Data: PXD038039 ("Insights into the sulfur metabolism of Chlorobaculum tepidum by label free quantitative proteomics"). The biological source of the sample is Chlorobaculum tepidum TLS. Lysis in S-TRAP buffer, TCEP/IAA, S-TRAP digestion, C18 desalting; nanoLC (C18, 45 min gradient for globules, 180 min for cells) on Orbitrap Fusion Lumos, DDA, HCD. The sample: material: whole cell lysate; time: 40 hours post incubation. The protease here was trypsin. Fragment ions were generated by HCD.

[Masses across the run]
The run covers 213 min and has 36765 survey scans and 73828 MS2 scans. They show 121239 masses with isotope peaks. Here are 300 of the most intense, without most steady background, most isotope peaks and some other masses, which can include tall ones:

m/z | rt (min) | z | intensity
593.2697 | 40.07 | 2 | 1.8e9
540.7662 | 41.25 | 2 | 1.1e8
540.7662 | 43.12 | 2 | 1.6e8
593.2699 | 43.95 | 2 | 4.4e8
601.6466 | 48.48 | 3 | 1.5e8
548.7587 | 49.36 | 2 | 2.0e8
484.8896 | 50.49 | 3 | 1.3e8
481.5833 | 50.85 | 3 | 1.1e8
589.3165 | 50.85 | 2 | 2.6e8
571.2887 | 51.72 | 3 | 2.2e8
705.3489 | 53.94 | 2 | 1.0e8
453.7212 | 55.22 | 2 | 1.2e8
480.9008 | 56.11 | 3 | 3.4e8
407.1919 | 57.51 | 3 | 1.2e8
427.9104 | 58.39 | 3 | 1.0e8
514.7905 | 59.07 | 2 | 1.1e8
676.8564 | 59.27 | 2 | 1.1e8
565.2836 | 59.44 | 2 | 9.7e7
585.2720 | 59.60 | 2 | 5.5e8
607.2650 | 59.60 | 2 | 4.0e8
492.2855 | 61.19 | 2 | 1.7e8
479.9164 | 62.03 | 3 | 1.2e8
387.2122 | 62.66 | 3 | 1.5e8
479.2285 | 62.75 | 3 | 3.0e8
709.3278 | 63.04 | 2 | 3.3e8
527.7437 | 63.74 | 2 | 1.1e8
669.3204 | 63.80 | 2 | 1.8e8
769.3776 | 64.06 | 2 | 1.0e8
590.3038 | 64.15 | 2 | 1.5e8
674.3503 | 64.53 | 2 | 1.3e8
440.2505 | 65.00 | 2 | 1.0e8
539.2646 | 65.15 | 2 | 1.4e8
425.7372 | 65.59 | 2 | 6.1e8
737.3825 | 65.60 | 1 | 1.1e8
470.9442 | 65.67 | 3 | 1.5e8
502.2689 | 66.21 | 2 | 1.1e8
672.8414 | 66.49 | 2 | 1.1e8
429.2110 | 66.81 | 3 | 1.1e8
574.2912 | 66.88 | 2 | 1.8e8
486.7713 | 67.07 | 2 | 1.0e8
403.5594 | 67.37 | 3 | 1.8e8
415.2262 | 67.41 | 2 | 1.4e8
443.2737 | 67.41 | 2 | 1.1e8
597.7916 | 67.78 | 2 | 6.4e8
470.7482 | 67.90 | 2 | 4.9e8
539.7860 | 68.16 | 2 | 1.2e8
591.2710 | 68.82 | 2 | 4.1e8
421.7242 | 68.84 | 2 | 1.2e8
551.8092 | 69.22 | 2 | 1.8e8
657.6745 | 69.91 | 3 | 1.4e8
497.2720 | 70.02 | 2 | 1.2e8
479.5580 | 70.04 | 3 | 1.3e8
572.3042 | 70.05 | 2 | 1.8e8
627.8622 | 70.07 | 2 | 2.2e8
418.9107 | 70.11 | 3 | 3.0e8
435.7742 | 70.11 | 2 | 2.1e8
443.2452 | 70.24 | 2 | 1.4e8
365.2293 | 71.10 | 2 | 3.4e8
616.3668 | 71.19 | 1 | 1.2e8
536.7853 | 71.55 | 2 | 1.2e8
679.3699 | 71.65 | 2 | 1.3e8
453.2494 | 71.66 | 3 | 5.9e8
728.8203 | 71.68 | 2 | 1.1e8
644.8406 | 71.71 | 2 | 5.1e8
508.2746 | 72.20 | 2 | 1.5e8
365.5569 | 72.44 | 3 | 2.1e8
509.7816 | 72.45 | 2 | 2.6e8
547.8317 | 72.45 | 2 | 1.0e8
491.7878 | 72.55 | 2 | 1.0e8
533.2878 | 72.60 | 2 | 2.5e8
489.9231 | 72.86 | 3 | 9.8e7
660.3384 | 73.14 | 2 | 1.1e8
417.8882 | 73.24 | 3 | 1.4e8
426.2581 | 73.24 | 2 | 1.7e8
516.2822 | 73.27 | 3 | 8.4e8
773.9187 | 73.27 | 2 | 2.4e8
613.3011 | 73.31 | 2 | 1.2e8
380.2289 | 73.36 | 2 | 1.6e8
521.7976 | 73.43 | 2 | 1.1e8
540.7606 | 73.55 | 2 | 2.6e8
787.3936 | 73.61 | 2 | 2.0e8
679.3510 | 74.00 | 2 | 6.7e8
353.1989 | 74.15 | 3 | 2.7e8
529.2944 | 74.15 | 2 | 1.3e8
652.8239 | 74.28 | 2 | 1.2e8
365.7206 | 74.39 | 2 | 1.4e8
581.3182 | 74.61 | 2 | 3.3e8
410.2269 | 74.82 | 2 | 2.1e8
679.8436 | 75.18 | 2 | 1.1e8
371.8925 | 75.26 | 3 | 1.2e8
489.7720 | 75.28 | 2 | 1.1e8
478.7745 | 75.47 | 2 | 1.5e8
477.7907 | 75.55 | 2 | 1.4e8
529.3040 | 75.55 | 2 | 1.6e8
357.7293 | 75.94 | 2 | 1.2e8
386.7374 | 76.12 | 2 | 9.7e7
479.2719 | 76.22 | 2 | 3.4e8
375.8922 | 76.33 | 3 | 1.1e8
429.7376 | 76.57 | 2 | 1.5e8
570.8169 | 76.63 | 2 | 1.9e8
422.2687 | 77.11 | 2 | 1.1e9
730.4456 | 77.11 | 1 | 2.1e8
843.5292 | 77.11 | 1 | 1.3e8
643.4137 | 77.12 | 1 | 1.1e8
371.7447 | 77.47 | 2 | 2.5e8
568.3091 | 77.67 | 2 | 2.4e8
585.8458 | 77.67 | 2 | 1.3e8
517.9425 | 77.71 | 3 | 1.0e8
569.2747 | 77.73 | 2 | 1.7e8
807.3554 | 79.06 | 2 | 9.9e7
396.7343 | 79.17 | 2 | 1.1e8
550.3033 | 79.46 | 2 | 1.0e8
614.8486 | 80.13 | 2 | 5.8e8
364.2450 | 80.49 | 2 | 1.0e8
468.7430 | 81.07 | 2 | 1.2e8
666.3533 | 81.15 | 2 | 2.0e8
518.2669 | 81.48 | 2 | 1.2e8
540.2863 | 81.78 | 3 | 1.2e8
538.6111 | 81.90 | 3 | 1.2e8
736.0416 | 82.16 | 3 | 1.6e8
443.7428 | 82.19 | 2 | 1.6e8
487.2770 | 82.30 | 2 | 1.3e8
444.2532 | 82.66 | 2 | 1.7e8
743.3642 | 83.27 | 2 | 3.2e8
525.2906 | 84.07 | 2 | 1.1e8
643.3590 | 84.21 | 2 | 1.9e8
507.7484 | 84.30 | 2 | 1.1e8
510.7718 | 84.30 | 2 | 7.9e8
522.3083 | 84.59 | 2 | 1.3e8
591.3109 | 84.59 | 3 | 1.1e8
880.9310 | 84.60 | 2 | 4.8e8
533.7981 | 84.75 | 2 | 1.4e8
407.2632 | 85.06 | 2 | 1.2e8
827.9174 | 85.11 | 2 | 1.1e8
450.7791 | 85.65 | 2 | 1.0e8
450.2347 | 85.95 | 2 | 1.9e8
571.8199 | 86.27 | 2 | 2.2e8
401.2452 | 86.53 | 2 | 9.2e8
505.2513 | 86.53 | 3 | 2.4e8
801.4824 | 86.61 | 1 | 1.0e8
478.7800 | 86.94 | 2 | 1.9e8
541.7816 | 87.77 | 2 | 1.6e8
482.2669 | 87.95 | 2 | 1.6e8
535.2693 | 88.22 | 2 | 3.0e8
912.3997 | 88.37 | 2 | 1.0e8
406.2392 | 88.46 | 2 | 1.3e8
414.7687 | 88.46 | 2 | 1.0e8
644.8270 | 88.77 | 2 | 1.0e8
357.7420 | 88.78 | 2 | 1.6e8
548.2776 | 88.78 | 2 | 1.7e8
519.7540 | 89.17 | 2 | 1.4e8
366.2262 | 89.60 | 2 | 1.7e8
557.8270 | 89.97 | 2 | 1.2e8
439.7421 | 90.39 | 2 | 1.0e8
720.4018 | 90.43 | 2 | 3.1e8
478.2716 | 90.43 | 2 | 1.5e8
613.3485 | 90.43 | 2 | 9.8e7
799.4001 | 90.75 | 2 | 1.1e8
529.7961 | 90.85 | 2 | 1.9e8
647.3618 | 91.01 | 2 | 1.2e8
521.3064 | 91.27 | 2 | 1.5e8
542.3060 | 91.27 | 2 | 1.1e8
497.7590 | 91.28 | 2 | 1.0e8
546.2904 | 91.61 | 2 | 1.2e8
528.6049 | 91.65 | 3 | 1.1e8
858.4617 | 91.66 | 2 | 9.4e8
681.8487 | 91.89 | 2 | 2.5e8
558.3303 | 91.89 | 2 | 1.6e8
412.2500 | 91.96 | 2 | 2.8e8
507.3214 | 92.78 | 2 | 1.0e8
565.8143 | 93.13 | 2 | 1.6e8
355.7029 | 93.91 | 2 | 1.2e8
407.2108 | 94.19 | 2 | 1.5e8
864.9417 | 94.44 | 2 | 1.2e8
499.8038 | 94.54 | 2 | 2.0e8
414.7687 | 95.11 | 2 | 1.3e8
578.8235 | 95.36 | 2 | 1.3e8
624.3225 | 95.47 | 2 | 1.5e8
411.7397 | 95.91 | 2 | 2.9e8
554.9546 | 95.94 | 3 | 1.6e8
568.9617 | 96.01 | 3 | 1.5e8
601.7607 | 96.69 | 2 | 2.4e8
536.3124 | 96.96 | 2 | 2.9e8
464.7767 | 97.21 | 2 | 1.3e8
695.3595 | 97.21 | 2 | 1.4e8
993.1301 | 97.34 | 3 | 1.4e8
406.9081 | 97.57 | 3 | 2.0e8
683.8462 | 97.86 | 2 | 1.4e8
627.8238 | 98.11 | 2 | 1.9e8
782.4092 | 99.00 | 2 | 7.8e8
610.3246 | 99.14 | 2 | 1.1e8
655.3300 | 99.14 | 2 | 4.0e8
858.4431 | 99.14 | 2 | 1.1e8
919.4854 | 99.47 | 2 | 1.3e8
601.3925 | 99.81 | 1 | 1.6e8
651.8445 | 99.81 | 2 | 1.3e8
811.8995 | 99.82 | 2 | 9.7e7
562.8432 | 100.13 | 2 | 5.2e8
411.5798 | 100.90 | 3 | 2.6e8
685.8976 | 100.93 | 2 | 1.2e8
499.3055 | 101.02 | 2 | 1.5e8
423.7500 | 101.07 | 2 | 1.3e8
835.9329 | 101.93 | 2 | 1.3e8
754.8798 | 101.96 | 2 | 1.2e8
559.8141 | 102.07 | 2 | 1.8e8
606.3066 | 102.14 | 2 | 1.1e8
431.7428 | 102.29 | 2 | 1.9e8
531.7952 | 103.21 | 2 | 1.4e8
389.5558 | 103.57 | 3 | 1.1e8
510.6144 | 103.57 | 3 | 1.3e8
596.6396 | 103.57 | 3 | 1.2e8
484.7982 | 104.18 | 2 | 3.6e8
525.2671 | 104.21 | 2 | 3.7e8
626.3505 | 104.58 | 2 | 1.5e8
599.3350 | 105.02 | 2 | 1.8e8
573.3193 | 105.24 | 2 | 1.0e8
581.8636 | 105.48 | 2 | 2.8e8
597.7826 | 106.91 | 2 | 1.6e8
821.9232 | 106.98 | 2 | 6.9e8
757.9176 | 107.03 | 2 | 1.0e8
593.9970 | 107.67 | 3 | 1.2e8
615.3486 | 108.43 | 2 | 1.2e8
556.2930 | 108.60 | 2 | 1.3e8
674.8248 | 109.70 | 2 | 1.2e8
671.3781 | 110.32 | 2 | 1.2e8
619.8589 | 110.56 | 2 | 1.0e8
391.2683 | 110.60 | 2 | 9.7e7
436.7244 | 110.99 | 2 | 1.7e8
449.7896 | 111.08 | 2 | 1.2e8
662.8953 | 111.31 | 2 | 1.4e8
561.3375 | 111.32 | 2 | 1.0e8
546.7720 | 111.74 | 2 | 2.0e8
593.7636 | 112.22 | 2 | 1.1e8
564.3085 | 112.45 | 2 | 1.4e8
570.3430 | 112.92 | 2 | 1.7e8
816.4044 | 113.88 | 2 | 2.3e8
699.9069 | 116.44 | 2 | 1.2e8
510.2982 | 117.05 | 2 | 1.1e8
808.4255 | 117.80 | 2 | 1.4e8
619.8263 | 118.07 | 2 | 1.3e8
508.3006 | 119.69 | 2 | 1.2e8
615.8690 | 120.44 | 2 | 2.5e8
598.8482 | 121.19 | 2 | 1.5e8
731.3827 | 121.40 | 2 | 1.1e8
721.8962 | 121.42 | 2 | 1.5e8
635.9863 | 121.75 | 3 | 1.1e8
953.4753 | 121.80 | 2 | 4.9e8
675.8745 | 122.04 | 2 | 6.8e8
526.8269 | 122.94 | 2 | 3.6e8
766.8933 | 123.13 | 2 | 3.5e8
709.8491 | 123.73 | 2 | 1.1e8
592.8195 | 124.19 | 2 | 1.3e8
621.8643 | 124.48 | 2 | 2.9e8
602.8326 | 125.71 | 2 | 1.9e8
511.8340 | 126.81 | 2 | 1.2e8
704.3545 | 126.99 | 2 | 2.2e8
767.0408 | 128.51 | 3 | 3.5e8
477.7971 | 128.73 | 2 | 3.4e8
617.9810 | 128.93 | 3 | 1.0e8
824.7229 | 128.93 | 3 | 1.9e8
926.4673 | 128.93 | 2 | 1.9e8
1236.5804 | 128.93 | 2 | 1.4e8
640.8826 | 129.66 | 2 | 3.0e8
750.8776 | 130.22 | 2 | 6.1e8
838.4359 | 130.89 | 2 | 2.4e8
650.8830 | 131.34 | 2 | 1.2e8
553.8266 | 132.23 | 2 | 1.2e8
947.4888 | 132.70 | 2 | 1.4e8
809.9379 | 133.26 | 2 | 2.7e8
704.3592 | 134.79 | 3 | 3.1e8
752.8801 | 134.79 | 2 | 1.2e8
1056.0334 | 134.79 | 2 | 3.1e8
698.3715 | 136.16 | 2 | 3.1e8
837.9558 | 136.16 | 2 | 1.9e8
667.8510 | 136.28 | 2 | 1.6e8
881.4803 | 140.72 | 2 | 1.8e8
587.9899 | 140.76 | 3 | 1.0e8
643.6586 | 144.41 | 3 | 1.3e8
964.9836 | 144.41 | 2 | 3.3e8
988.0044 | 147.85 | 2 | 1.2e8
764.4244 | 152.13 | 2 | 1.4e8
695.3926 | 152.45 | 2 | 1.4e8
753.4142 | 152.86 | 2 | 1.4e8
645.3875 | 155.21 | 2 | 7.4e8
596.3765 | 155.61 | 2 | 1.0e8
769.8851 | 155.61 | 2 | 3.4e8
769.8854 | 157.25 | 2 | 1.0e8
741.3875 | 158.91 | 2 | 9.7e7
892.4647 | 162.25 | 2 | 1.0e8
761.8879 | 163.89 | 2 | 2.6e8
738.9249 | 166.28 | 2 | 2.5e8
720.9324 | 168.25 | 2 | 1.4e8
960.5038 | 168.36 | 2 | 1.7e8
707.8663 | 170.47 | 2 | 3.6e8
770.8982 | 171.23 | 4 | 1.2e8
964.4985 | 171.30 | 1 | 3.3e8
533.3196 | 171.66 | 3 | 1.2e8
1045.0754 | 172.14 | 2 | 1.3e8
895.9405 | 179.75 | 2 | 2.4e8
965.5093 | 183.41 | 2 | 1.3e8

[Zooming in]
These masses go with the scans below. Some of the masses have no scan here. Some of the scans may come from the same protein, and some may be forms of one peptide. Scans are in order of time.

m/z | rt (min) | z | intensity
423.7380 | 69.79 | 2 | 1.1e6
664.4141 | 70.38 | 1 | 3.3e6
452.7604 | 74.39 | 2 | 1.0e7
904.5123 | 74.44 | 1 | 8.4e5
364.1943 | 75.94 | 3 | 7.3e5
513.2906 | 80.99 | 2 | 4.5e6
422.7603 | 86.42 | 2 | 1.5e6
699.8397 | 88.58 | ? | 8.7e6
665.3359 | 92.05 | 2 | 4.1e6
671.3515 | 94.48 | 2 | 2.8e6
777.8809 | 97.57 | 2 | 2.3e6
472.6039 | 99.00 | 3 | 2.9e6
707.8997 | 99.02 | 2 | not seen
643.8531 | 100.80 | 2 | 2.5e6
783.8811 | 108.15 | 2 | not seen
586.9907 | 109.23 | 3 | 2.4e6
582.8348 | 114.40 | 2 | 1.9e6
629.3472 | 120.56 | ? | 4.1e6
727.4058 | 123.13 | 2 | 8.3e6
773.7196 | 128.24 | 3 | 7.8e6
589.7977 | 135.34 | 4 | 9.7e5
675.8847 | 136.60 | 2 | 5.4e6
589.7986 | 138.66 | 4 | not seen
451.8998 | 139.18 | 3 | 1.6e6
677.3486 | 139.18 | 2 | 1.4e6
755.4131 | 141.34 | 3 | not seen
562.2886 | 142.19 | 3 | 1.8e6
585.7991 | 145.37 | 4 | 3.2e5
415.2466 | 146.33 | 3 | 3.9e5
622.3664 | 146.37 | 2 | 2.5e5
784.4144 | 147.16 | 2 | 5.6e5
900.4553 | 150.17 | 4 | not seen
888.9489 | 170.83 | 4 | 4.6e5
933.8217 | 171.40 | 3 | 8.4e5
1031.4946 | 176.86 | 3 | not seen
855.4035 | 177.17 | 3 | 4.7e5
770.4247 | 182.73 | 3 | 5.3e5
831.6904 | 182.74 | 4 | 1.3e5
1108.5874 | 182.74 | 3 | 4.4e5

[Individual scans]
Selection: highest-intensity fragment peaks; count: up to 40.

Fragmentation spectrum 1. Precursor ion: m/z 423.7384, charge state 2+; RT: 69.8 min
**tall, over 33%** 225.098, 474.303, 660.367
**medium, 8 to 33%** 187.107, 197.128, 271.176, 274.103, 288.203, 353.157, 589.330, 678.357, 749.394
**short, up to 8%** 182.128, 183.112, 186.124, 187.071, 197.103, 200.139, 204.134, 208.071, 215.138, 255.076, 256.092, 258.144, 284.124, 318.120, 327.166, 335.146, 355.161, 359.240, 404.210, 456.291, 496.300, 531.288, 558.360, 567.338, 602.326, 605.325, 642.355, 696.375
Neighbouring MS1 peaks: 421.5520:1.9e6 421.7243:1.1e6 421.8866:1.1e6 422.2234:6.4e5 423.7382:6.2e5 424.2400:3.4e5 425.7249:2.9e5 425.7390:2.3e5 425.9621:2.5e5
Peak labels:
y(2) 288.203
y(4) 474.303
y(5) 589.330
y(6) 660.367
b(2) 187.107
b(3) 258.144
y(2)-NH3 271.176
y(4)-H2O 456.291
y(6)-H2O 642.355
b(4)-H2O 355.161
int(AD) 187.071
int(ADS-H2O) 256.092
int(ADS) 274.103
Candidate: SVADSVLR
Estimated probability: 99%
Also possible: none found
Protein: UvrABC system protein A (uvrA2, Q8KF05)

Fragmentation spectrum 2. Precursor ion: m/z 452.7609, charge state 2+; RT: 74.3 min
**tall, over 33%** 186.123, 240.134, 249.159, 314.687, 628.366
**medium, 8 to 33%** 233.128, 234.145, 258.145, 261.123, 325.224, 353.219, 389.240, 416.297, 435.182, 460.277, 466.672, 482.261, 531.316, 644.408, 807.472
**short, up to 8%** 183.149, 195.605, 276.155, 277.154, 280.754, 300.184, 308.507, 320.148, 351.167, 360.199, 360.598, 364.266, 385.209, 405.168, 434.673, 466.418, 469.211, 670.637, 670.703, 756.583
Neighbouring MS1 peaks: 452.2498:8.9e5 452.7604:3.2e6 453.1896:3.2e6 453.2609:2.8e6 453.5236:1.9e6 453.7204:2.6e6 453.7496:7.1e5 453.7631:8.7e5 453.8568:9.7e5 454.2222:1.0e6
Peak labels:
y(2) 276.155
y(3) 389.240
y(4) 460.277
y(5) 531.316
y(6) 628.366
y(6)^2 314.687
b(2) 277.154
y(2)-H2O 258.145
a(2) 249.159
int(YP-CO) 233.128
int(PAA) 240.134
int(YP) 261.123
int(PAAL) 353.219
int(AALE) 385.209
int(PAALE) 482.261
Candidate: LYPAALEK
Estimated probability: 99%
Also possible: none found
Protein: Phosphoribosylglycinamide formyltransferase (purN, Q8KFK7)

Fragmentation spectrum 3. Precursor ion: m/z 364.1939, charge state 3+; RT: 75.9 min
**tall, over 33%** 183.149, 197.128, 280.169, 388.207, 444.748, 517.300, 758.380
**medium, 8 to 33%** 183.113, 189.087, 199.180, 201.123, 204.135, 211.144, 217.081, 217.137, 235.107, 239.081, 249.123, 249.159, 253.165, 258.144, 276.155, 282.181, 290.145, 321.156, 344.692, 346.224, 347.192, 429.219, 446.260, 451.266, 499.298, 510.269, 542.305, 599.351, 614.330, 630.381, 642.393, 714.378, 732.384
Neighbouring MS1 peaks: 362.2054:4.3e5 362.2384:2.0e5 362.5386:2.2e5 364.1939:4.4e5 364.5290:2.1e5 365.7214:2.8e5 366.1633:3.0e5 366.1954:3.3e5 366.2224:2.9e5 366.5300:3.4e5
Peak labels:
y(2) 290.145
y(4)^2 280.169
y(5)^2 344.692
y(6)^2 388.207
y(7)^2 444.748
y(8)^2 510.269
y(3)-NH3 429.219
y(4)-NH3 542.305
y(6)-NH3 758.380
Candidate: AMLSELRDR
Estimated probability: 99%
Also possible: none found
Protein: Phosphoribosylglycinamide formyltransferase (purN, Q8KFK7)

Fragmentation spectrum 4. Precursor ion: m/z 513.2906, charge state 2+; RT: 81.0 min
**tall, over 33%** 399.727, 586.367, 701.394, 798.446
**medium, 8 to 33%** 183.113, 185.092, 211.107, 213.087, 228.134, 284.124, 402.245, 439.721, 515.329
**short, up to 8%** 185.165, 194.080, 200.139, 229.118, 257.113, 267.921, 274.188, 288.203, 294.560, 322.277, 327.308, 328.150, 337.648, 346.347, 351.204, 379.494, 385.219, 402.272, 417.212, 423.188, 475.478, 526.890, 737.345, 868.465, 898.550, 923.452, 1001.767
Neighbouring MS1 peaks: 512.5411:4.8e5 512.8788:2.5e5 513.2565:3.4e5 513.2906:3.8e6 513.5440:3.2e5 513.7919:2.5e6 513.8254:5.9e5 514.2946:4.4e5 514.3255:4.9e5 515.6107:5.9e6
Peak labels:
y(2) 274.188
y(3) 402.245
y(4) 515.329
y(5) 586.367
y(6) 701.394
y(6)^2 351.204
y(7) 798.446
y(7)^2 399.727
b(2) 228.134
y(3)-NH3 385.219
b(2)-NH3 211.107
b(4)-NH3 423.188
a(2) 200.139
int(PD-CO) 185.092
int(PD) 213.087
int(PDA) 284.124
Candidate: LNPDALQVR
Estimated probability: 99%
Also possible: none found
Protein: UvrABC system protein A (uvrA2, Q8KF05)

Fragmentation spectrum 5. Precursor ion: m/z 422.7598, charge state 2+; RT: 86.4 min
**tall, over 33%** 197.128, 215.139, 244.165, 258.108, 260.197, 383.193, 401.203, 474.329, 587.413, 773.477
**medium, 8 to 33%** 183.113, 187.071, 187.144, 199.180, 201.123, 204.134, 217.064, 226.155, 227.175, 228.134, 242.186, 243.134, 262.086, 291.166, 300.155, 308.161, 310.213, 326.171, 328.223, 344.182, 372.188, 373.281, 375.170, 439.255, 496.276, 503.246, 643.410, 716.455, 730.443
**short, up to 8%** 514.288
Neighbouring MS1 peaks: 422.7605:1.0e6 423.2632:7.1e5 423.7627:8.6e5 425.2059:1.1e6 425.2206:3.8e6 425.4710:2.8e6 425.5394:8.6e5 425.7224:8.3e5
Peak labels:
y(2) 260.197
y(3) 373.281
y(4) 474.329
y(5) 587.413
y(6) 716.455
y(7) 773.477
b(3) 258.108
y(2)-H2O 242.186
int(GEI) 300.155
int(ITI-H2O) 310.213
int(EIT-H2O) 326.171
int(ITI) 328.223
int(EIT) 344.182
int(GEIT) 401.203
Candidate: AGEITILK
Estimated probability: 99%
Also possible: none found
Protein: histidine kinase (CT1396, Q8KCL9)

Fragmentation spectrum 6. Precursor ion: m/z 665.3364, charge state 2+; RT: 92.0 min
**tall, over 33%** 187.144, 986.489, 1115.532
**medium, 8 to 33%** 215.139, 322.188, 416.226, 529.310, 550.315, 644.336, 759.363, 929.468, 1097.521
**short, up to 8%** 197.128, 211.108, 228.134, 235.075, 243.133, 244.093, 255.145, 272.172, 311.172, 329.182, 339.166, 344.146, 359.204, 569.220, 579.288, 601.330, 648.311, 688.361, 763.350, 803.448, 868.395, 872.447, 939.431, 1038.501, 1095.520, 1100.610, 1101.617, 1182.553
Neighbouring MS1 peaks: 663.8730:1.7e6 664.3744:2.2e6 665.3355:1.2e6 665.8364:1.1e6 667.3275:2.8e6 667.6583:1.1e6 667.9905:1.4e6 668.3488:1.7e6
Peak labels:
y(2) 272.172
y(3) 359.204
y(4) 416.226
y(5) 529.310
y(6) 644.336
y(7) 759.363
y(8) 872.447
y(9) 929.468
y(10) 986.489
y(11) 1115.532
b(2) 215.139
y(2)-NH3 255.145
y(11)-H2O 1097.521
b(2)-H2O 197.128
a(2) 187.144
int(GGL) 228.134
int(IE) 243.133
int(EGG) 244.093
int(LDD) 344.146
Candidate: TIEGGLDDLGSPR
Estimated probability: 99%
Also possible: none found
Protein: Uncharacterized protein (CT1924, Q8KB65)

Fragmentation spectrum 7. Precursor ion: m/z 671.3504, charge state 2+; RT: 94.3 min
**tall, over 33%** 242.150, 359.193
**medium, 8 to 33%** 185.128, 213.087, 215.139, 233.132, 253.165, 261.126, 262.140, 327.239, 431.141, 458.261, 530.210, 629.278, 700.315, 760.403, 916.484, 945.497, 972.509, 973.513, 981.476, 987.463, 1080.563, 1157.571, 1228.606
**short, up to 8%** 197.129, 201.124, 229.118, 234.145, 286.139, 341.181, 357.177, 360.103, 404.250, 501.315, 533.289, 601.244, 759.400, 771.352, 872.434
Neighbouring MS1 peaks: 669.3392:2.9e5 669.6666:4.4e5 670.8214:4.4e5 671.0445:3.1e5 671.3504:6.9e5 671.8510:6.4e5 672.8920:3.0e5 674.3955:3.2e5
Peak labels:
y(2) 262.140
y(3) 359.193
y(4) 458.261
y(8) 872.434
y(9) 987.463
y(11) 1157.571
y(12) 1228.606
b(2) 185.128
b(3) 242.150
b(11) 1080.563
y(3)-H2O 341.181
int(VP) 197.129
int(ID-CO) 201.124
int(PD) 213.087
int(ID) 229.118
int(GID) 286.139
int(AGID) 357.177
int(DED) 360.103
int(DEDA) 431.141
Candidate: IAGIDEDAVVPDK
Estimated probability: 99%
Also possible: none found
Protein: UvrABC system protein A (uvrA2, Q8KF05)

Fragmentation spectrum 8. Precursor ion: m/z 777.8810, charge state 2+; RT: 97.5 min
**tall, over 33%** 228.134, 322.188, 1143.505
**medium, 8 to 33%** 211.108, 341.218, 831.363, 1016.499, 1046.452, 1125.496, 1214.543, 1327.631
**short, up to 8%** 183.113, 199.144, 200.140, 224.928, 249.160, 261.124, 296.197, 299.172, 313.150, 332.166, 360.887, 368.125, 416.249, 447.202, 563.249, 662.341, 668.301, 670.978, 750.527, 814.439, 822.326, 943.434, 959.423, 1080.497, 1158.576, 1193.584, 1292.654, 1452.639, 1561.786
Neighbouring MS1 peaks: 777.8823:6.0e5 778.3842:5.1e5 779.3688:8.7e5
Peak labels:
y(2) 322.188
y(6) 668.301
y(7) 831.363
y(8) 959.423
y(9) 1046.452
y(10) 1143.505
y(11) 1214.543
y(12) 1327.631
b(2) 228.134
b(3) 341.218
y(10)-H2O 1125.496
b(2)-NH3 211.108
a(2) 200.140
int(NIA) 299.172
int(PSQ) 313.150
int(PSQYS) 563.249
Candidate: INIAPSQYSSGDFR
Estimated probability: 99%
Also possible: none found
Protein: histidine kinase (CT1396, Q8KCL9)

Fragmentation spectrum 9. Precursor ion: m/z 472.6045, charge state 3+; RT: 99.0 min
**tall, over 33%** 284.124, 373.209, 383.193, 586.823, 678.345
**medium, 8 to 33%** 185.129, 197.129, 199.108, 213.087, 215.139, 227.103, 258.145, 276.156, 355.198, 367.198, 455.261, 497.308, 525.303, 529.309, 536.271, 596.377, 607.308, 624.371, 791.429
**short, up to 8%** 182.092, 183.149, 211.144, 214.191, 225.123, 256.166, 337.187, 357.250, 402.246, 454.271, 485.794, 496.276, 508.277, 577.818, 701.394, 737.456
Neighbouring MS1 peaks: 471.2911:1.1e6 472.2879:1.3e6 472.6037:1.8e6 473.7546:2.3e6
Peak labels:
y(2) 276.156
y(3) 373.209
y(4) 536.271
y(5) 607.308
y(6) 678.345
y(7) 791.429
b(5) 525.303
b(6) 624.371
b(7) 737.456
y(2)-H2O 258.145
y(3)-H2O 355.198
b(5)-NH3 508.277
a(2) 214.191
a(5) 497.308
a(6) 596.377
int(IP-CO) 183.149
int(IA) 185.129
int(PE-CO) 199.108
int(IP) 211.144
int(PD) 213.087
int(PE) 227.103
int(IAA) 256.166
int(PDA) 284.124
int(PDAV) 383.193
int(PDAVI) 496.276
Candidate: KIPDAVIAAYPEK picked at isotope +1
Estimated probability: 99%
Also possible: none found
Protein: Phosphoribosylglycinamide formyltransferase (purN, Q8KFK7)

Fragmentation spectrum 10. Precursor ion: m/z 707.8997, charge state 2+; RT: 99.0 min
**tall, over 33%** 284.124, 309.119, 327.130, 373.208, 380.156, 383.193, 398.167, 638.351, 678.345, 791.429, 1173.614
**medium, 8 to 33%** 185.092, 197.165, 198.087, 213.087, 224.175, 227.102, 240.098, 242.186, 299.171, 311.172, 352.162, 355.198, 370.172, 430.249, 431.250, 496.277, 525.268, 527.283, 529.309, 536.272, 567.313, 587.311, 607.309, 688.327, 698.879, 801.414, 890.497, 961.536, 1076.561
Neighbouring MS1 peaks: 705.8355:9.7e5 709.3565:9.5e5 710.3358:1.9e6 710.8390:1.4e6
Peak labels:
y(3) 373.208
y(4) 536.272
y(5) 607.309
y(6) 678.345
y(7) 791.429
y(8) 890.497
y(9) 961.536
y(10) 1076.561
y(11) 1173.614
y(11)^2 587.311
b(2) 242.186
y(3)-H2O 355.198
b(2)-H2O 224.175
int(PD-CO) 185.092
int(PD) 213.087
int(PE) 227.102
int(PDA) 284.124
int(PDAV) 383.193
int(PDAVI) 496.277
int(PDAVIA) 567.313
Candidate: KIPDAVIAAYPEK
Estimated probability: 99%
Also possible: none found
Protein: Phosphoribosylglycinamide formyltransferase (purN, Q8KFK7)

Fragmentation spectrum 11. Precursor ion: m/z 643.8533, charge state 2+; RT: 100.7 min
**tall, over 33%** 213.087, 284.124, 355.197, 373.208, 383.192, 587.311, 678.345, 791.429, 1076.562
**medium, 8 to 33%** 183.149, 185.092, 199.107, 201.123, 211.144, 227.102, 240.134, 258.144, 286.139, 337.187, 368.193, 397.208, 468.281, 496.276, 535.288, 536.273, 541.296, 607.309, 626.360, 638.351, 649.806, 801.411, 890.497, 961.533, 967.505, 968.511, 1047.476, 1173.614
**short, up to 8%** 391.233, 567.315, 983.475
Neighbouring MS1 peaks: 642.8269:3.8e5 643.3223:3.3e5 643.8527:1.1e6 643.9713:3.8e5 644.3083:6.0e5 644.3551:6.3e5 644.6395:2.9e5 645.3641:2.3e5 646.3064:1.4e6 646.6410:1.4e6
Compared with scan 10, the neutral mass is about 128.09 Da lighter. Shared peaks include scan 10's y(5), y(6), y(7), y(8), y(9), y(10), y(11) and y(11)^2.
Peak labels:
y(3) 373.208
y(4) 536.273
y(5) 607.309
y(6) 678.345
y(7) 791.429
y(8) 890.497
y(9) 961.533
y(10) 1076.562
y(11) 1173.614
y(11)^2 587.311
b(2) 211.144
b(4) 397.208
b(5) 496.276
y(2)-H2O 258.144
y(3)-H2O 355.197
a(2) 183.149
a(5) 468.281
int(PD-CO) 185.092
int(PE-CO) 199.107
int(PD) 213.087
int(PE) 227.102
int(PDA) 284.124
int(DAV) 286.139
int(PDAV) 383.192
int(PDAVIA) 567.315
Candidate: IPDAVIAAYPEK
Estimated probability: 99%
Also possible: none found
Protein: Phosphoribosylglycinamide formyltransferase (purN, Q8KFK7)

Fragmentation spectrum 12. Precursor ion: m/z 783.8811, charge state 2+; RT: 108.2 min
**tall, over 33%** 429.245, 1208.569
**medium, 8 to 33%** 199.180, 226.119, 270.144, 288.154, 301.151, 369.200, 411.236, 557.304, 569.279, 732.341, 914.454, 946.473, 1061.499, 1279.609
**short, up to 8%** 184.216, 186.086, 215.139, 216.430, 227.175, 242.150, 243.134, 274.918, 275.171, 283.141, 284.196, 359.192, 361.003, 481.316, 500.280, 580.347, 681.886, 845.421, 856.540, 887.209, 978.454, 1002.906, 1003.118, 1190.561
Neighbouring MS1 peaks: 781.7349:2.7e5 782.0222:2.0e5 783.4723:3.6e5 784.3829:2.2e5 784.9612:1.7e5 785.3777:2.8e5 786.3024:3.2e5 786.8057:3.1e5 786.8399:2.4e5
Peak labels:
y(3) 369.200
y(5) 569.279
y(6) 732.341
y(7) 845.421
y(8) 946.473
y(9) 1061.499
y(10) 1208.569
y(11) 1279.609
b(3) 288.154
b(4) 359.192
y(10)-H2O 1190.561
b(3)-H2O 270.144
int(TL) 215.139
Candidate: SSLAFDTLYAEGHR
Estimated probability: 99%
Also possible: none found
Protein: UvrABC system protein A (uvrA2, Q8KF05)

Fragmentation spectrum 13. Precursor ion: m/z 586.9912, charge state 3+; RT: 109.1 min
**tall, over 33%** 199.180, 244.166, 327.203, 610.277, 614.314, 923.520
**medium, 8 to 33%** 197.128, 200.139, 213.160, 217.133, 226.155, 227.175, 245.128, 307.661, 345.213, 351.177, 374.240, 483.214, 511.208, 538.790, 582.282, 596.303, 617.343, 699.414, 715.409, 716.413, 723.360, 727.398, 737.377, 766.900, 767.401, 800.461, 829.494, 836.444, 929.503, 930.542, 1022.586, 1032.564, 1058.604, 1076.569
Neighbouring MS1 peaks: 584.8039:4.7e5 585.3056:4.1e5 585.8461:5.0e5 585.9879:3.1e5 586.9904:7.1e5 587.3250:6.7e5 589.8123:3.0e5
Peak labels:
y(2) 244.166
y(3) 345.213
y(6) 614.314
y(6)^2 307.661
y(7) 727.398
y(9) 923.520
y(10) 1022.586
y(14)^2 766.900
b(2) 227.175
b(6) 737.377
b(7) 836.444
b(9) 1032.564
y(2)-H2O 226.155
y(3)-H2O 327.203
y(6)-H2O 596.303
a(2) 199.180
int(VP) 197.128
int(VL) 213.160
int(NHV) 351.177
int(MQNH) 511.208
y(14)^2 M+1 767.401
Candidate: IIMQNHVPVLPGDTPK
Estimated probability: 90%
Also possible: none found
Protein: Phosphoribosylglycinamide formyltransferase (purN, Q8KFK7)

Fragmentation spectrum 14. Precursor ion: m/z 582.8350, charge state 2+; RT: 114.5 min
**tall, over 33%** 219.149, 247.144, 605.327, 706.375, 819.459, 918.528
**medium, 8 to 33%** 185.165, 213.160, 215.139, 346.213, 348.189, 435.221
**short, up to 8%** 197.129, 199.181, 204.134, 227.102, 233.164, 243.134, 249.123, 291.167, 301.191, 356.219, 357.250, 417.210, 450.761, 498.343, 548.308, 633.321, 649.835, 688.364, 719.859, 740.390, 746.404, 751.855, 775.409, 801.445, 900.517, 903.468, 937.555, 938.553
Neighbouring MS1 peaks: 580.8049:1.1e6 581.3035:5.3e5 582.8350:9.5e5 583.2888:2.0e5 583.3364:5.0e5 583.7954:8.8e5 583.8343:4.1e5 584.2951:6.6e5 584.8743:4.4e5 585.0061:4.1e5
Peak labels:
y(2) 204.134
y(3) 291.167
y(4) 348.189
y(5) 435.221
y(6) 548.308
y(7) 605.327
y(8) 706.375
y(9) 819.459
y(10) 918.528
b(2) 247.144
b(3) 346.213
y(5)-H2O 417.210
y(8)-H2O 688.364
y(9)-H2O 801.445
y(10)-H2O 900.517
y(10)-H2O^2 450.761
a(2) 219.149
int(VL-CO) 185.165
int(LT-H2O) 197.129
int(VL) 213.160
int(LT) 215.139
Candidate: FVVLTGLSGSGK
Estimated probability: 99%
Also possible: none found
Protein: UvrABC system protein A (uvrA2, Q8KF05)

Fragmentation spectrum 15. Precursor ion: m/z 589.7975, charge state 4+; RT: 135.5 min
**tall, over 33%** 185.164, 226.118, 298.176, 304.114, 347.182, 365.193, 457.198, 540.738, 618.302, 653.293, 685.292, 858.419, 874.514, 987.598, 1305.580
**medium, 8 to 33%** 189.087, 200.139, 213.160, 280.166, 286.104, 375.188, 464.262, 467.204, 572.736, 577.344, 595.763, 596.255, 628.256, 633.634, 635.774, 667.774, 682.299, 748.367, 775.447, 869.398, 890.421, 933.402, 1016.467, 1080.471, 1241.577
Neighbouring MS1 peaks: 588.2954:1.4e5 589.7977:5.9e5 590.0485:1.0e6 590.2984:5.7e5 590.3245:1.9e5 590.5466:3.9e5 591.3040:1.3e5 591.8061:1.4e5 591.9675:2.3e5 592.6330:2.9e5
Peak labels:
y(10)^2 572.736
y(12)^2 685.292
y(12)^3 457.198
y(16)^2 890.421
y(20)^3 748.367
b(2) 213.160
b(5) 577.344
b(8) 874.514
b(9) 987.598
y(6)-CH4SO 682.299
y(9)-CH4SO 933.402
y(10)-CH4SO 1080.471
y(10)-CH4SO^2 540.738
y(11)-NH3^2 628.256
y(12)-CH4SO 1305.580
y(12)-CH4SO^2 653.293
y(16)-CH4SO^2 858.419
a(2) 185.164
int(PSL-H2O) 280.166
int(PSL) 298.176
int(NIH) 365.193
int(VNIH) 464.262
Candidate: IVNIHPSLLPQFGGHGM[Oxidation]YGM[Oxidation]R
Estimated probability: 90%
Also possible: none found
Protein: Phosphoribosylglycinamide formyltransferase (purN, Q8KFK7)

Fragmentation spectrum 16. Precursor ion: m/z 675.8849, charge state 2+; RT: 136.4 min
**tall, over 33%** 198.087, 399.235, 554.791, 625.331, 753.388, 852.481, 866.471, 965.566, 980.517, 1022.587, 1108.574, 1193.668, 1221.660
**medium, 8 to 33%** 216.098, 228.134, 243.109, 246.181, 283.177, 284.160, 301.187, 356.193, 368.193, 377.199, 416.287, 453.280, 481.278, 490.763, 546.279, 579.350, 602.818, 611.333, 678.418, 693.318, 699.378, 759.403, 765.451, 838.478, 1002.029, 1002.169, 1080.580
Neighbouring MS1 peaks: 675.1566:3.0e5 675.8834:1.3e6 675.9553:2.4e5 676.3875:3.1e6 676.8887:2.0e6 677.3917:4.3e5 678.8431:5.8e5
Peak labels:
y(2) 246.181
y(4) 416.287
y(5) 579.350
y(6) 678.418
y(7) 765.451
y(8) 852.481
y(9) 965.566
y(10) 1022.587
b(3) 216.098
b(3)-H2O 198.087
b(5)-H2O 368.193
b(6)-H2O 481.278
int(GLG) 228.134
Candidate: GTGLGLSSVYGIVK
Estimated probability: 99%
Also possible: none found
Protein: histidine kinase (CT1396, Q8KCL9)

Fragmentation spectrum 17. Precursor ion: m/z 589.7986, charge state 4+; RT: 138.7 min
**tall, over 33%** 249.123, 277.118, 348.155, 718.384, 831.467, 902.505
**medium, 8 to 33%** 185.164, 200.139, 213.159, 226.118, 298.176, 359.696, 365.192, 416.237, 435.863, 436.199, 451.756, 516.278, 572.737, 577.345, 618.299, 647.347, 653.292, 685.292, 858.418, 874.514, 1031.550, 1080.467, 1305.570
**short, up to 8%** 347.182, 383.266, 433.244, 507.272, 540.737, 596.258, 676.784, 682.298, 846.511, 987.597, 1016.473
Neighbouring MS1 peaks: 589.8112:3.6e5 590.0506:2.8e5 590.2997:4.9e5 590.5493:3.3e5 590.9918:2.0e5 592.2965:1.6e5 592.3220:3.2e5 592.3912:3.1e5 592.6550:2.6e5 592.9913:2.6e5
Same precursor as scan 15, but 3 min later. The peaks in common include scan 15's b(2), b(5), b(8), b(9), y(10)^2 and y(12)^2.
Peak labels:
y(10)^2 572.737
y(12)^2 685.292
b(2) 213.159
b(5) 577.345
b(8) 874.514
b(9) 987.597
y(6)-CH4SO 682.298
y(10)-CH4SO 1080.467
y(10)-CH4SO^2 540.737
y(12)-CH4SO 1305.570
y(12)-CH4SO^2 653.292
y(12)-NH3^2 676.784
a(2) 185.164
Candidate: IVNIHPSLLPQFGGHGM[Oxidation]YGM[Oxidation]R
Estimated probability: 90%
Also possible: none found
Protein: Phosphoribosylglycinamide formyltransferase (purN, Q8KFK7)

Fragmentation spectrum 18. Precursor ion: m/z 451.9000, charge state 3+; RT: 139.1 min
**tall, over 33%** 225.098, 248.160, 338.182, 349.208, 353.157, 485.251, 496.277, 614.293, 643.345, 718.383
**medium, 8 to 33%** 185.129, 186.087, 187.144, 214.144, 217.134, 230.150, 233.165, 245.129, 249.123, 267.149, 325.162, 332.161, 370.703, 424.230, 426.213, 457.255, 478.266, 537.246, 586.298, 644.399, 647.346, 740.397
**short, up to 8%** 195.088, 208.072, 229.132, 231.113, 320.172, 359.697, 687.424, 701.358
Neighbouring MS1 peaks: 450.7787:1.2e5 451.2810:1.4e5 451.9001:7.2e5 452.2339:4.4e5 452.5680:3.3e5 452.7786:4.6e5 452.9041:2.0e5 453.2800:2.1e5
Peak labels:
y(2) 248.160
y(3) 349.208
y(4) 496.277
y(5) 643.345
y(6) 740.397
y(6)^2 370.703
b(2) 225.098
b(3) 338.182
b(4) 485.251
b(5) 614.293
y(2)-H2O 230.150
y(4)-H2O 478.266
b(3)-H2O 320.172
a(4) 457.255
a(5) 586.298
int(PF-CO) 217.134
int(FT-H2O) 231.113
int(PF) 245.129
int(FT) 249.123
Candidate: SHIFEPFFTTK
Estimated probability: 99%
Also possible: none found
Protein: histidine kinase (CT1396, Q8KCL9)

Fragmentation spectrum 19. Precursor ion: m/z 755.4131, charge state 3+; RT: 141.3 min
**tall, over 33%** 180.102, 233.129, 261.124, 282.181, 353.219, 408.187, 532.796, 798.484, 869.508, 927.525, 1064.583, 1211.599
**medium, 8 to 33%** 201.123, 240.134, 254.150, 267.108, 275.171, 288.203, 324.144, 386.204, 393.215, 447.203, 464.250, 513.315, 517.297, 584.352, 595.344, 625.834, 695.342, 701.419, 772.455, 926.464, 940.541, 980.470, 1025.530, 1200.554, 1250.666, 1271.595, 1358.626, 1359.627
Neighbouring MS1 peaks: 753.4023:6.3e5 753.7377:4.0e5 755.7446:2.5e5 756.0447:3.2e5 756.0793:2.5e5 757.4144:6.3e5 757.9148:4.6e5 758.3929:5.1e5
Peak labels:
y(2) 275.171
y(4) 517.297
y(6) 701.419
y(7) 772.455
y(8) 869.508
y(9) 940.541
b(8) 926.464
b(9) 1025.530
b(11) 1211.599
y(3)-H2O 386.204
int(APA) 240.134
int(IAP) 282.181
int(IAPA) 353.219
int(PAIAIE) 595.344
Candidate: MPKPEIETVEGIAPAIAIEQK
Estimated probability: 90%
Also possible: none found
Protein: UvrABC system protein A (uvrA2, Q8KF05)

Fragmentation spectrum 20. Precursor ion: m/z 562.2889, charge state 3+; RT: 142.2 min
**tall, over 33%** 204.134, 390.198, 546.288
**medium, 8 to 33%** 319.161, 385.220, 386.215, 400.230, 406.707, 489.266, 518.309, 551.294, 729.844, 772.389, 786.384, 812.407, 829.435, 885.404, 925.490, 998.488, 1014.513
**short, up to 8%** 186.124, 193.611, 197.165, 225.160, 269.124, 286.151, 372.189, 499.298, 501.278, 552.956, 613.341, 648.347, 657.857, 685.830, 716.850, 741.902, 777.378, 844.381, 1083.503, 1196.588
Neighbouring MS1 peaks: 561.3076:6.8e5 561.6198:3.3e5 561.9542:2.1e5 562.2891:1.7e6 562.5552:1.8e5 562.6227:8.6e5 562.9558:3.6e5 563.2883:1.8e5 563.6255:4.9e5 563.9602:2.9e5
Peak labels:
y(4) 386.215
y(4)^2 193.611
y(5) 499.298
y(6) 613.341
y(7)-NH3^2 372.189
y(8)-H2O 829.435
y(11)-H2O 1196.588
Candidate: GWKPGYFSFNIPGGR picked at isotope +2
Estimated probability: 60%
Also possible: none found
Protein: UvrABC system protein A (uvrA2, Q8KF05), if the peptide is right

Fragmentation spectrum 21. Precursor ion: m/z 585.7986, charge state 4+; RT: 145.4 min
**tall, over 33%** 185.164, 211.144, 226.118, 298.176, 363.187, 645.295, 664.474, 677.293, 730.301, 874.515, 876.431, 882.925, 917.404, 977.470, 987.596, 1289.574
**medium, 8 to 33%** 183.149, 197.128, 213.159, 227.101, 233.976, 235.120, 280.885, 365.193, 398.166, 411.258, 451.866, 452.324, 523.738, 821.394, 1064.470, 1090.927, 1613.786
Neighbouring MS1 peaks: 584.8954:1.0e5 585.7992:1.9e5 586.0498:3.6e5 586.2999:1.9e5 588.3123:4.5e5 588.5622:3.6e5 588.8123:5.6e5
Relative to scan 15, the neutral mass is about 16.00 Da lighter. Shared peaks include scan 15's b(2), b(8) and b(9). Shifted by that mass, divided by the ion's charge: that scan's y(12)^2 to 677.293, y(12)^3 to 451.866.
Peak labels:
y(6) 730.301
y(12)^2 677.293
y(12)^3 451.866
b(2) 213.159
b(8) 874.515
b(9) 987.596
y(9)-CH4SO 917.404
y(10)-CH4SO 1064.470
y(12)-CH4SO^2 645.295
a(2) 185.164
int(PSL) 298.176
int(NIH) 365.193
int(PSLL) 411.258
Candidate: IVNIHPSLLPQFGGHGM[Oxidation]YGMR
Estimated probability: 80%
Also possible: IVNIHPSLLPQFGGHGMYGM[Oxidation]R [10%]
The peaks do not settle the modification site.
Protein: Phosphoribosylglycinamide formyltransferase (purN, Q8KFK7)

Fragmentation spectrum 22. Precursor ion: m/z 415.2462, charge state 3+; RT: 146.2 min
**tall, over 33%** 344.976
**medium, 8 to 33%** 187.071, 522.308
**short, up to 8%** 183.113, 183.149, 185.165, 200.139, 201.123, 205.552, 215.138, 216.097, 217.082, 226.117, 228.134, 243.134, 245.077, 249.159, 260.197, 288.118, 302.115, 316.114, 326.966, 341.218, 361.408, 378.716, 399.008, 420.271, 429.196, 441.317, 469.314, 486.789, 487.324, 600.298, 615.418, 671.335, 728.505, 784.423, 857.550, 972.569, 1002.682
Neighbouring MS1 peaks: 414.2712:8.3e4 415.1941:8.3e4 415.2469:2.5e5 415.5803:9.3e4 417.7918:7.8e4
Peak labels:
y(2) 260.197
y(4) 487.324
y(5) 615.418
y(6) 728.505
y(7) 857.550
y(8) 972.569
y(8)^2 486.789
y(9)^2 522.308
b(2) 201.123
y(4)-H2O 469.314
y(7)-H2O^2 420.271
b(2)-H2O 183.113
int(ADE) 316.114
int(NLL) 341.218
int(ADEL) 429.196
Candidate: TVADELKNLLK
Estimated probability: 99%
Also possible: none found
Protein: UvrABC system protein A (uvrA2, Q8KF05)

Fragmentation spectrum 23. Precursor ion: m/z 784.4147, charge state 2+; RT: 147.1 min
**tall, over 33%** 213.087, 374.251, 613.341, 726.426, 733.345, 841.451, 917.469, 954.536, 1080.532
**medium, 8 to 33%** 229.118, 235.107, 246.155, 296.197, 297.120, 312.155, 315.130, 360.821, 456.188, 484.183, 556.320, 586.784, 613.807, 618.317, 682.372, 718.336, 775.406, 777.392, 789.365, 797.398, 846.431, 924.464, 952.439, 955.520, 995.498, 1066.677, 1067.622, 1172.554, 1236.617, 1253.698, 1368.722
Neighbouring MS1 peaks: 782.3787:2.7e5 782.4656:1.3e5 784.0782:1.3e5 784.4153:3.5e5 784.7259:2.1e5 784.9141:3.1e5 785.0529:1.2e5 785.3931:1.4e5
Peak labels:
y(6) 556.320
y(7) 613.341
y(8) 726.426
y(9) 841.451
y(10) 954.536
y(11) 1067.622
y(12) 1253.698
y(13) 1368.722
b(3) 315.130
b(3)-H2O 297.120
b(4)-NH3 484.183
precursor-H2O^2 775.406
int(ID) 229.118
Candidate: QADWIIDLGPGAGVR
Estimated probability: 99%
Also possible: none found
Protein: UvrABC system protein A (uvrA2, Q8KF05)

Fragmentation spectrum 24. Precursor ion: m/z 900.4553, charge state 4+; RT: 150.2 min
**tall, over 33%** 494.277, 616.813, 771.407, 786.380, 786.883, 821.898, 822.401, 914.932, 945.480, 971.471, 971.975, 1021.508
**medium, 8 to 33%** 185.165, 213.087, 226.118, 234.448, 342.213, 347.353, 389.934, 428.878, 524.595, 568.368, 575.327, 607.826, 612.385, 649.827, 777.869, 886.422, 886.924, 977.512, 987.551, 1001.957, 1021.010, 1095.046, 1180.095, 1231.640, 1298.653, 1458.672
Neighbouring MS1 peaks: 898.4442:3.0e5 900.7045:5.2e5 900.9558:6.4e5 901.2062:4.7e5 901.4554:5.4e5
Peak labels:
y(5) 575.327
y(9) 987.551
y(9)^2 494.277
y(15)^2 786.380
y(15)^3 524.595
y(16)^2 821.898
y(17)^2 886.422
y(18)^2 914.932
y(19)^2 971.471
y(20)^2 1021.010
b(3) 342.213
b(9) 945.480
b(13) 1298.653
b(13)^2 649.827
y(15)-NH3^2 777.869
b(2)-NH3 226.118
y(15)^2 M+1 786.883
y(16)^2 M+1 822.401
y(17)^2 M+1 886.924
y(19)^2 M+1 971.975
Candidate: KNVVFGEGNPQAGLFVIGEAPGADEDAQGRPFVGR
Estimated probability: 90%
Also possible: none found
Protein: Type-4 uracil-DNA glycosylase (CT0206, Q8KFW4)

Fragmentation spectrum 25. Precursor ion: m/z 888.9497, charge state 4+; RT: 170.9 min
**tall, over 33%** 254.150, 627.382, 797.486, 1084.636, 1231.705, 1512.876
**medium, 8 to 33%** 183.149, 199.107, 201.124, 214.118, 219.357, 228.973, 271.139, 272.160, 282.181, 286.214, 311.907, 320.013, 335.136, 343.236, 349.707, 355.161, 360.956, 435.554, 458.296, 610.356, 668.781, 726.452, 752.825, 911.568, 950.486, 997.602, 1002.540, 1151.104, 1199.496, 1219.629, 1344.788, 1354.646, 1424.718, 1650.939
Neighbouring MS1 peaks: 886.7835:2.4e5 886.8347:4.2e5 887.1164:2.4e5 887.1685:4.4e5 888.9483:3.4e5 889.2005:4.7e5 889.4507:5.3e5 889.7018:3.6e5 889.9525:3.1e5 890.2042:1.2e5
Peak labels:
y(5) 627.382
y(6) 726.452
y(7) 797.486
y(9) 997.602
y(10) 1084.636
y(11) 1231.705
y(12) 1344.788
y(14) 1512.876
y(26)^2 1424.718
b(3) 272.160
y(5)-NH3 610.356
b(3)-H2O 254.150
int(SI) 201.124
int(VN) 214.118
int(VNG) 271.139
int(PAI) 282.181
int(NGY) 335.136
int(PEQ) 355.161
Candidate: ASIVNGYPEQGHSDVSFDHPAIFSSLAVPIIER
Estimated probability: 90%
Also possible: none found
Protein: histidine kinase (CT1396, Q8KCL9)

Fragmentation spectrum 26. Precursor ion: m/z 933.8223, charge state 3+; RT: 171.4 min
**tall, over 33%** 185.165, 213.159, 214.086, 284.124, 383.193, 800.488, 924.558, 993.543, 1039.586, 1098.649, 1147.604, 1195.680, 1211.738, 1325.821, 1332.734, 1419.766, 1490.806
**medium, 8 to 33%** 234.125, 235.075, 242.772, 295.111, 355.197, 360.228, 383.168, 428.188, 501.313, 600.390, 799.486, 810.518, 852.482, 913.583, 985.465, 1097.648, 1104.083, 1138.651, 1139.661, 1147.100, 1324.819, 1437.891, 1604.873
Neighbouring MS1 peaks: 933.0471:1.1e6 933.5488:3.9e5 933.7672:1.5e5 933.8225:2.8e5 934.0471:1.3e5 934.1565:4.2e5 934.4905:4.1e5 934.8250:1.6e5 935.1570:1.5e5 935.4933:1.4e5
Peak labels:
y(4) 501.313
y(7) 810.518
y(8) 924.558
y(9) 1039.586
y(10) 1138.651
y(11) 1195.680
y(12) 1332.734
y(13) 1419.766
y(14) 1490.806
y(19)^2 993.543
y(22)^2 1147.100
b(2) 213.159
b(3) 360.228
a(2) 185.165
int(M[Oxidation]S) 235.075
int(PAD) 284.124
int(FM[Oxidation]) 295.111
int(PADV) 383.193
y(10) M+1 1139.661
y(22)^2 M+1 1147.604
Candidate: VLFM[Oxidation]SGYPADVIASHGVDNPLVNVIR
Estimated probability: 99%
Also possible: none found
Protein: histidine kinase (CT1396, Q8KCL9)

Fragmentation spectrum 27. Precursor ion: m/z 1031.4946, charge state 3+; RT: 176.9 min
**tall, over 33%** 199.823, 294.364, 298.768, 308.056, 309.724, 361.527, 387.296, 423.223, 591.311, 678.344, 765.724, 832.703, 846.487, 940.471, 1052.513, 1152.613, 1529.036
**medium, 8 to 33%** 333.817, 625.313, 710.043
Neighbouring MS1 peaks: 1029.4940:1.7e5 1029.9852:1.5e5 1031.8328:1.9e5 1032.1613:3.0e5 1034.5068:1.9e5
Peak labels:
y(3) 423.223
y(5) 591.311
y(6) 678.344
y(8) 940.471
y(10) 1152.613
Candidate: SM[Oxidation]FEQADVPVFITDTDGALVYVSPAFEK
Estimated probability: 60%
Also possible: none found
Protein: histidine kinase (CT1396, Q8KCL9), if the peptide is right

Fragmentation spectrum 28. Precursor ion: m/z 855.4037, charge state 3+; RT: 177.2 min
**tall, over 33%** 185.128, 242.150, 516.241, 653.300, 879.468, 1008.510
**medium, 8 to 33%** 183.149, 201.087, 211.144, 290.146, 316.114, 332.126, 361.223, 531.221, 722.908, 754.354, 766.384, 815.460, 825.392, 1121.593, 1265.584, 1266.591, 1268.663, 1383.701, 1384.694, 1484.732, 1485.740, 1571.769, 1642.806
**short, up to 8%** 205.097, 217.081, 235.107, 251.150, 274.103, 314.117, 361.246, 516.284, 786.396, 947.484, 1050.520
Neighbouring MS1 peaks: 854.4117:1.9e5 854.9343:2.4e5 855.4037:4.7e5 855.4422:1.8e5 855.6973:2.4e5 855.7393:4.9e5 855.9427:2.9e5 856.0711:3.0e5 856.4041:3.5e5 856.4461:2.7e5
Peak labels:
y(2) 290.146
y(4) 516.241
y(5) 653.300
y(6) 766.384
y(7) 879.468
y(8) 1008.510
y(9) 1121.593
y(10) 1268.663
y(11) 1383.701
y(12) 1484.732
y(13) 1571.769
y(13)^2 786.396
y(14) 1642.806
b(2) 185.128
b(3) 242.150
int(AE) 201.087
int(GF) 205.097
int(TD) 217.081
int(FS) 235.107
int(IH) 251.150
int(SDA) 274.103
int(AEM-H2O) 314.117
int(DAE) 316.114
int(AEM) 332.126
y(11) M+1 1384.694
y(12) M+1 1485.740
Candidate: IAGFSDAEMASTDFLELIHPEDR
Estimated probability: 99%
Also possible: none found
Protein: histidine kinase (CT1396, Q8KCL9)

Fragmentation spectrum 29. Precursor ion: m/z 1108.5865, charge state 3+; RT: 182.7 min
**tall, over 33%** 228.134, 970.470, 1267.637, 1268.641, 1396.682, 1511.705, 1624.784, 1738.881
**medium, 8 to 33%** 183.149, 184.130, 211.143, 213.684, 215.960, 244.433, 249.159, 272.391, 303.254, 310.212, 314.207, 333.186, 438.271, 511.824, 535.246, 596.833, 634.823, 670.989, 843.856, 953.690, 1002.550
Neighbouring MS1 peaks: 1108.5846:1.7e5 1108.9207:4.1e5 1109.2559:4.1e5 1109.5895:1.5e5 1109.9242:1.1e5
Peak labels:
y(3) 333.186
y(5) 535.246
y(9) 970.470
y(12) 1267.637
y(13) 1396.682
y(14) 1511.705
y(15) 1624.784
b(2) 228.134
int(PL-CO) 183.149
int(PL) 211.143
int(PLV) 310.212
int(PLVGA) 438.271
y(12) M+1 1268.641
Candidate: INLSTSLGSPLVGAIYILDEPSIGLHQSDSAR
Estimated probability: 90%
Also possible: none found
Protein: UvrABC system protein A (uvrA2, Q8KF05)

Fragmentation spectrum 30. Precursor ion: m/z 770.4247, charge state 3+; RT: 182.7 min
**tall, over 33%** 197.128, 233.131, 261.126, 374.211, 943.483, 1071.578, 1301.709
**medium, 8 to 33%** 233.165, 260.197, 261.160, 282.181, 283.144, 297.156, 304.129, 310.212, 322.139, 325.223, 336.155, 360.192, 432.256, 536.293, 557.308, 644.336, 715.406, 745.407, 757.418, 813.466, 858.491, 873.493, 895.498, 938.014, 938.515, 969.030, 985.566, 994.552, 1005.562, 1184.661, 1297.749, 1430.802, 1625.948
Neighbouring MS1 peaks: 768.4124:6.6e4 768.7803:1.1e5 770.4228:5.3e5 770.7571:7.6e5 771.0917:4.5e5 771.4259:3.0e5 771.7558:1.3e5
Peak labels:
y(2) 260.197
y(6) 745.407
y(7) 858.491
y(8) 1005.562
y(11) 1301.709
y(12)^2 715.406
y(14)^2 813.466
b(2) 261.126
b(3) 374.211
b(2)-CH4SO 197.128
b(3)-CH4SO 310.212
a(2) 233.131
int(LF-CO) 233.165
int(LF) 261.160
int(PAQ) 297.156
int(PVK) 325.223
int(YPV) 360.192
int(PAQFI) 557.308
Candidate: M[Oxidation]LLFYPVKPAQFIENELLK
Estimated probability: 99%
Also possible: none found
Protein: Uncharacterized protein (CT1924, Q8KB65)
Another precursor seems to contribute: SSFLETAYLLIKGELPDKER, charge 3, m/z 770.42; its peaks: b(3) 322.139, y(3) 432.256, y(5) 644.336, y(6) 757.418, y(8) 943.483, y(9) 1071.578, y(10) 1184.661, y(11) 1297.749

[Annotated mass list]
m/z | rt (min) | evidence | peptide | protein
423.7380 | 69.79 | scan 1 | SVADSVLR | uvrA2
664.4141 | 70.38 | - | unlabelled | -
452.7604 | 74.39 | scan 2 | LYPAALEK | purN
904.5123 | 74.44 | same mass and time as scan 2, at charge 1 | LYPAALEK | purN
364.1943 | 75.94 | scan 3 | AMLSELRDR | purN
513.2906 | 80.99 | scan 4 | LNPDALQVR | uvrA2
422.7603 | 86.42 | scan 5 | AGEITILK | histidine kinase (Q8KCL9)
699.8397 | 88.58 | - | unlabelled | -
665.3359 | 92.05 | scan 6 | TIEGGLDDLGSPR | Uncharacterized protein (Q8KB65)
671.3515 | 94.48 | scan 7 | IAGIDEDAVVPDK | uvrA2
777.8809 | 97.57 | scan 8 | INIAPSQYSSGDFR | histidine kinase (Q8KCL9)
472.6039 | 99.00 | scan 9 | KIPDAVIAAYPEK picked at isotope +1 | purN
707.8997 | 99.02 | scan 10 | KIPDAVIAAYPEK | purN
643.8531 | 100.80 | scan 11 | IPDAVIAAYPEK | purN
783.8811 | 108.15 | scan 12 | SSLAFDTLYAEGHR | uvrA2
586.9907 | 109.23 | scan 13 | IIMQNHVPVLPGDTPK | purN
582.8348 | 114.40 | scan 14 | FVVLTGLSGSGK | uvrA2
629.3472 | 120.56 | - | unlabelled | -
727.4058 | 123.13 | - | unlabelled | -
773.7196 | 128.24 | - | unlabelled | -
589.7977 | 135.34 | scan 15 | IVNIHPSLLPQFGGHGM[Oxidation]YGM[Oxidation]R | purN
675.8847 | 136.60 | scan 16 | GTGLGLSSVYGIVK | histidine kinase (Q8KCL9)
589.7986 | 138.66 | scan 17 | IVNIHPSLLPQFGGHGM[Oxidation]YGM[Oxidation]R | purN
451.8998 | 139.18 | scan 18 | SHIFEPFFTTK | histidine kinase (Q8KCL9)
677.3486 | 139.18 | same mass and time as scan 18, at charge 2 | SHIFEPFFTTK | histidine kinase (Q8KCL9)
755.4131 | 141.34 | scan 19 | MPKPEIETVEGIAPAIAIEQK | uvrA2
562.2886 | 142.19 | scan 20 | GWKPGYFSFNIPGGR picked at isotope +2 (uncertain) | uvrA2, if the peptide is right
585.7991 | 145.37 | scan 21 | IVNIHPSLLPQFGGHGM[Oxidation]YGMR (site uncertain) | purN
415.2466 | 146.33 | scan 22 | TVADELKNLLK | uvrA2
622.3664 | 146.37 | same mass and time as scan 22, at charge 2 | TVADELKNLLK | uvrA2
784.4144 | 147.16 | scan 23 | QADWIIDLGPGAGVR | uvrA2
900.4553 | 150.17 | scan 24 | KNVVFGEGNPQAGLFVIGEAPGADEDAQGRPFVGR | Type-4 uracil-DNA glycosylase (Q8KFW4)
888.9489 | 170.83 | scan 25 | ASIVNGYPEQGHSDVSFDHPAIFSSLAVPIIER | histidine kinase (Q8KCL9)
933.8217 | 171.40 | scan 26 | VLFM[Oxidation]SGYPADVIASHGVDNPLVNVIR | histidine kinase (Q8KCL9)
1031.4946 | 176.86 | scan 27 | SM[Oxidation]FEQADVPVFITDTDGALVYVSPAFEK (uncertain) | histidine kinase (Q8KCL9), if the peptide is right
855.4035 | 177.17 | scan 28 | IAGFSDAEMASTDFLELIHPEDR | histidine kinase (Q8KCL9)
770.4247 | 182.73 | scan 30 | M[Oxidation]LLFYPVKPAQFIENELLK | Uncharacterized protein (Q8KB65)
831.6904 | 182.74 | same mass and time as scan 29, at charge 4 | INLSTSLGSPLVGAIYILDEPSIGLHQSDSAR | uvrA2
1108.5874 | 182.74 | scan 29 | INLSTSLGSPLVGAIYILDEPSIGLHQSDSAR | uvrA2

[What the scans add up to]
- Scans 1, 4, 7, 12, 14, 19, 22, 23 and 29: 9 peptides of UvrABC system protein A (uvrA2, Q8KF05). These scans cover residues 22-47, 64-84, 162-172, 290-302, 402-410, 442-449, 483-514 and 884-898 of its 927 residues. Scan 20 may belong here too.
- Scans 2, 3, 9, 10, 11, 13, 15, 17 and 21: 6 peptides of Phosphoribosylglycinamide formyltransferase (purN, Q8KFK7). These scans cover residues 75-83, 96-129, 158-173 and 186-193 of its 199 residues.
- Scans 5, 8, 16, 18, 25, 26 and 28: 7 peptides of histidine kinase (CT1396, Q8KCL9). These scans cover residues 47-69, 214-221, 348-380, 579-592, 615-625, 630-643 and 764-789 of its 808 residues. Scan 27 may belong here too.
- Scans 6 and 30: 2 peptides of Uncharacterized protein (CT1924, Q8KB65). These scans cover residues 35-47 and 131-149 of its 287 residues.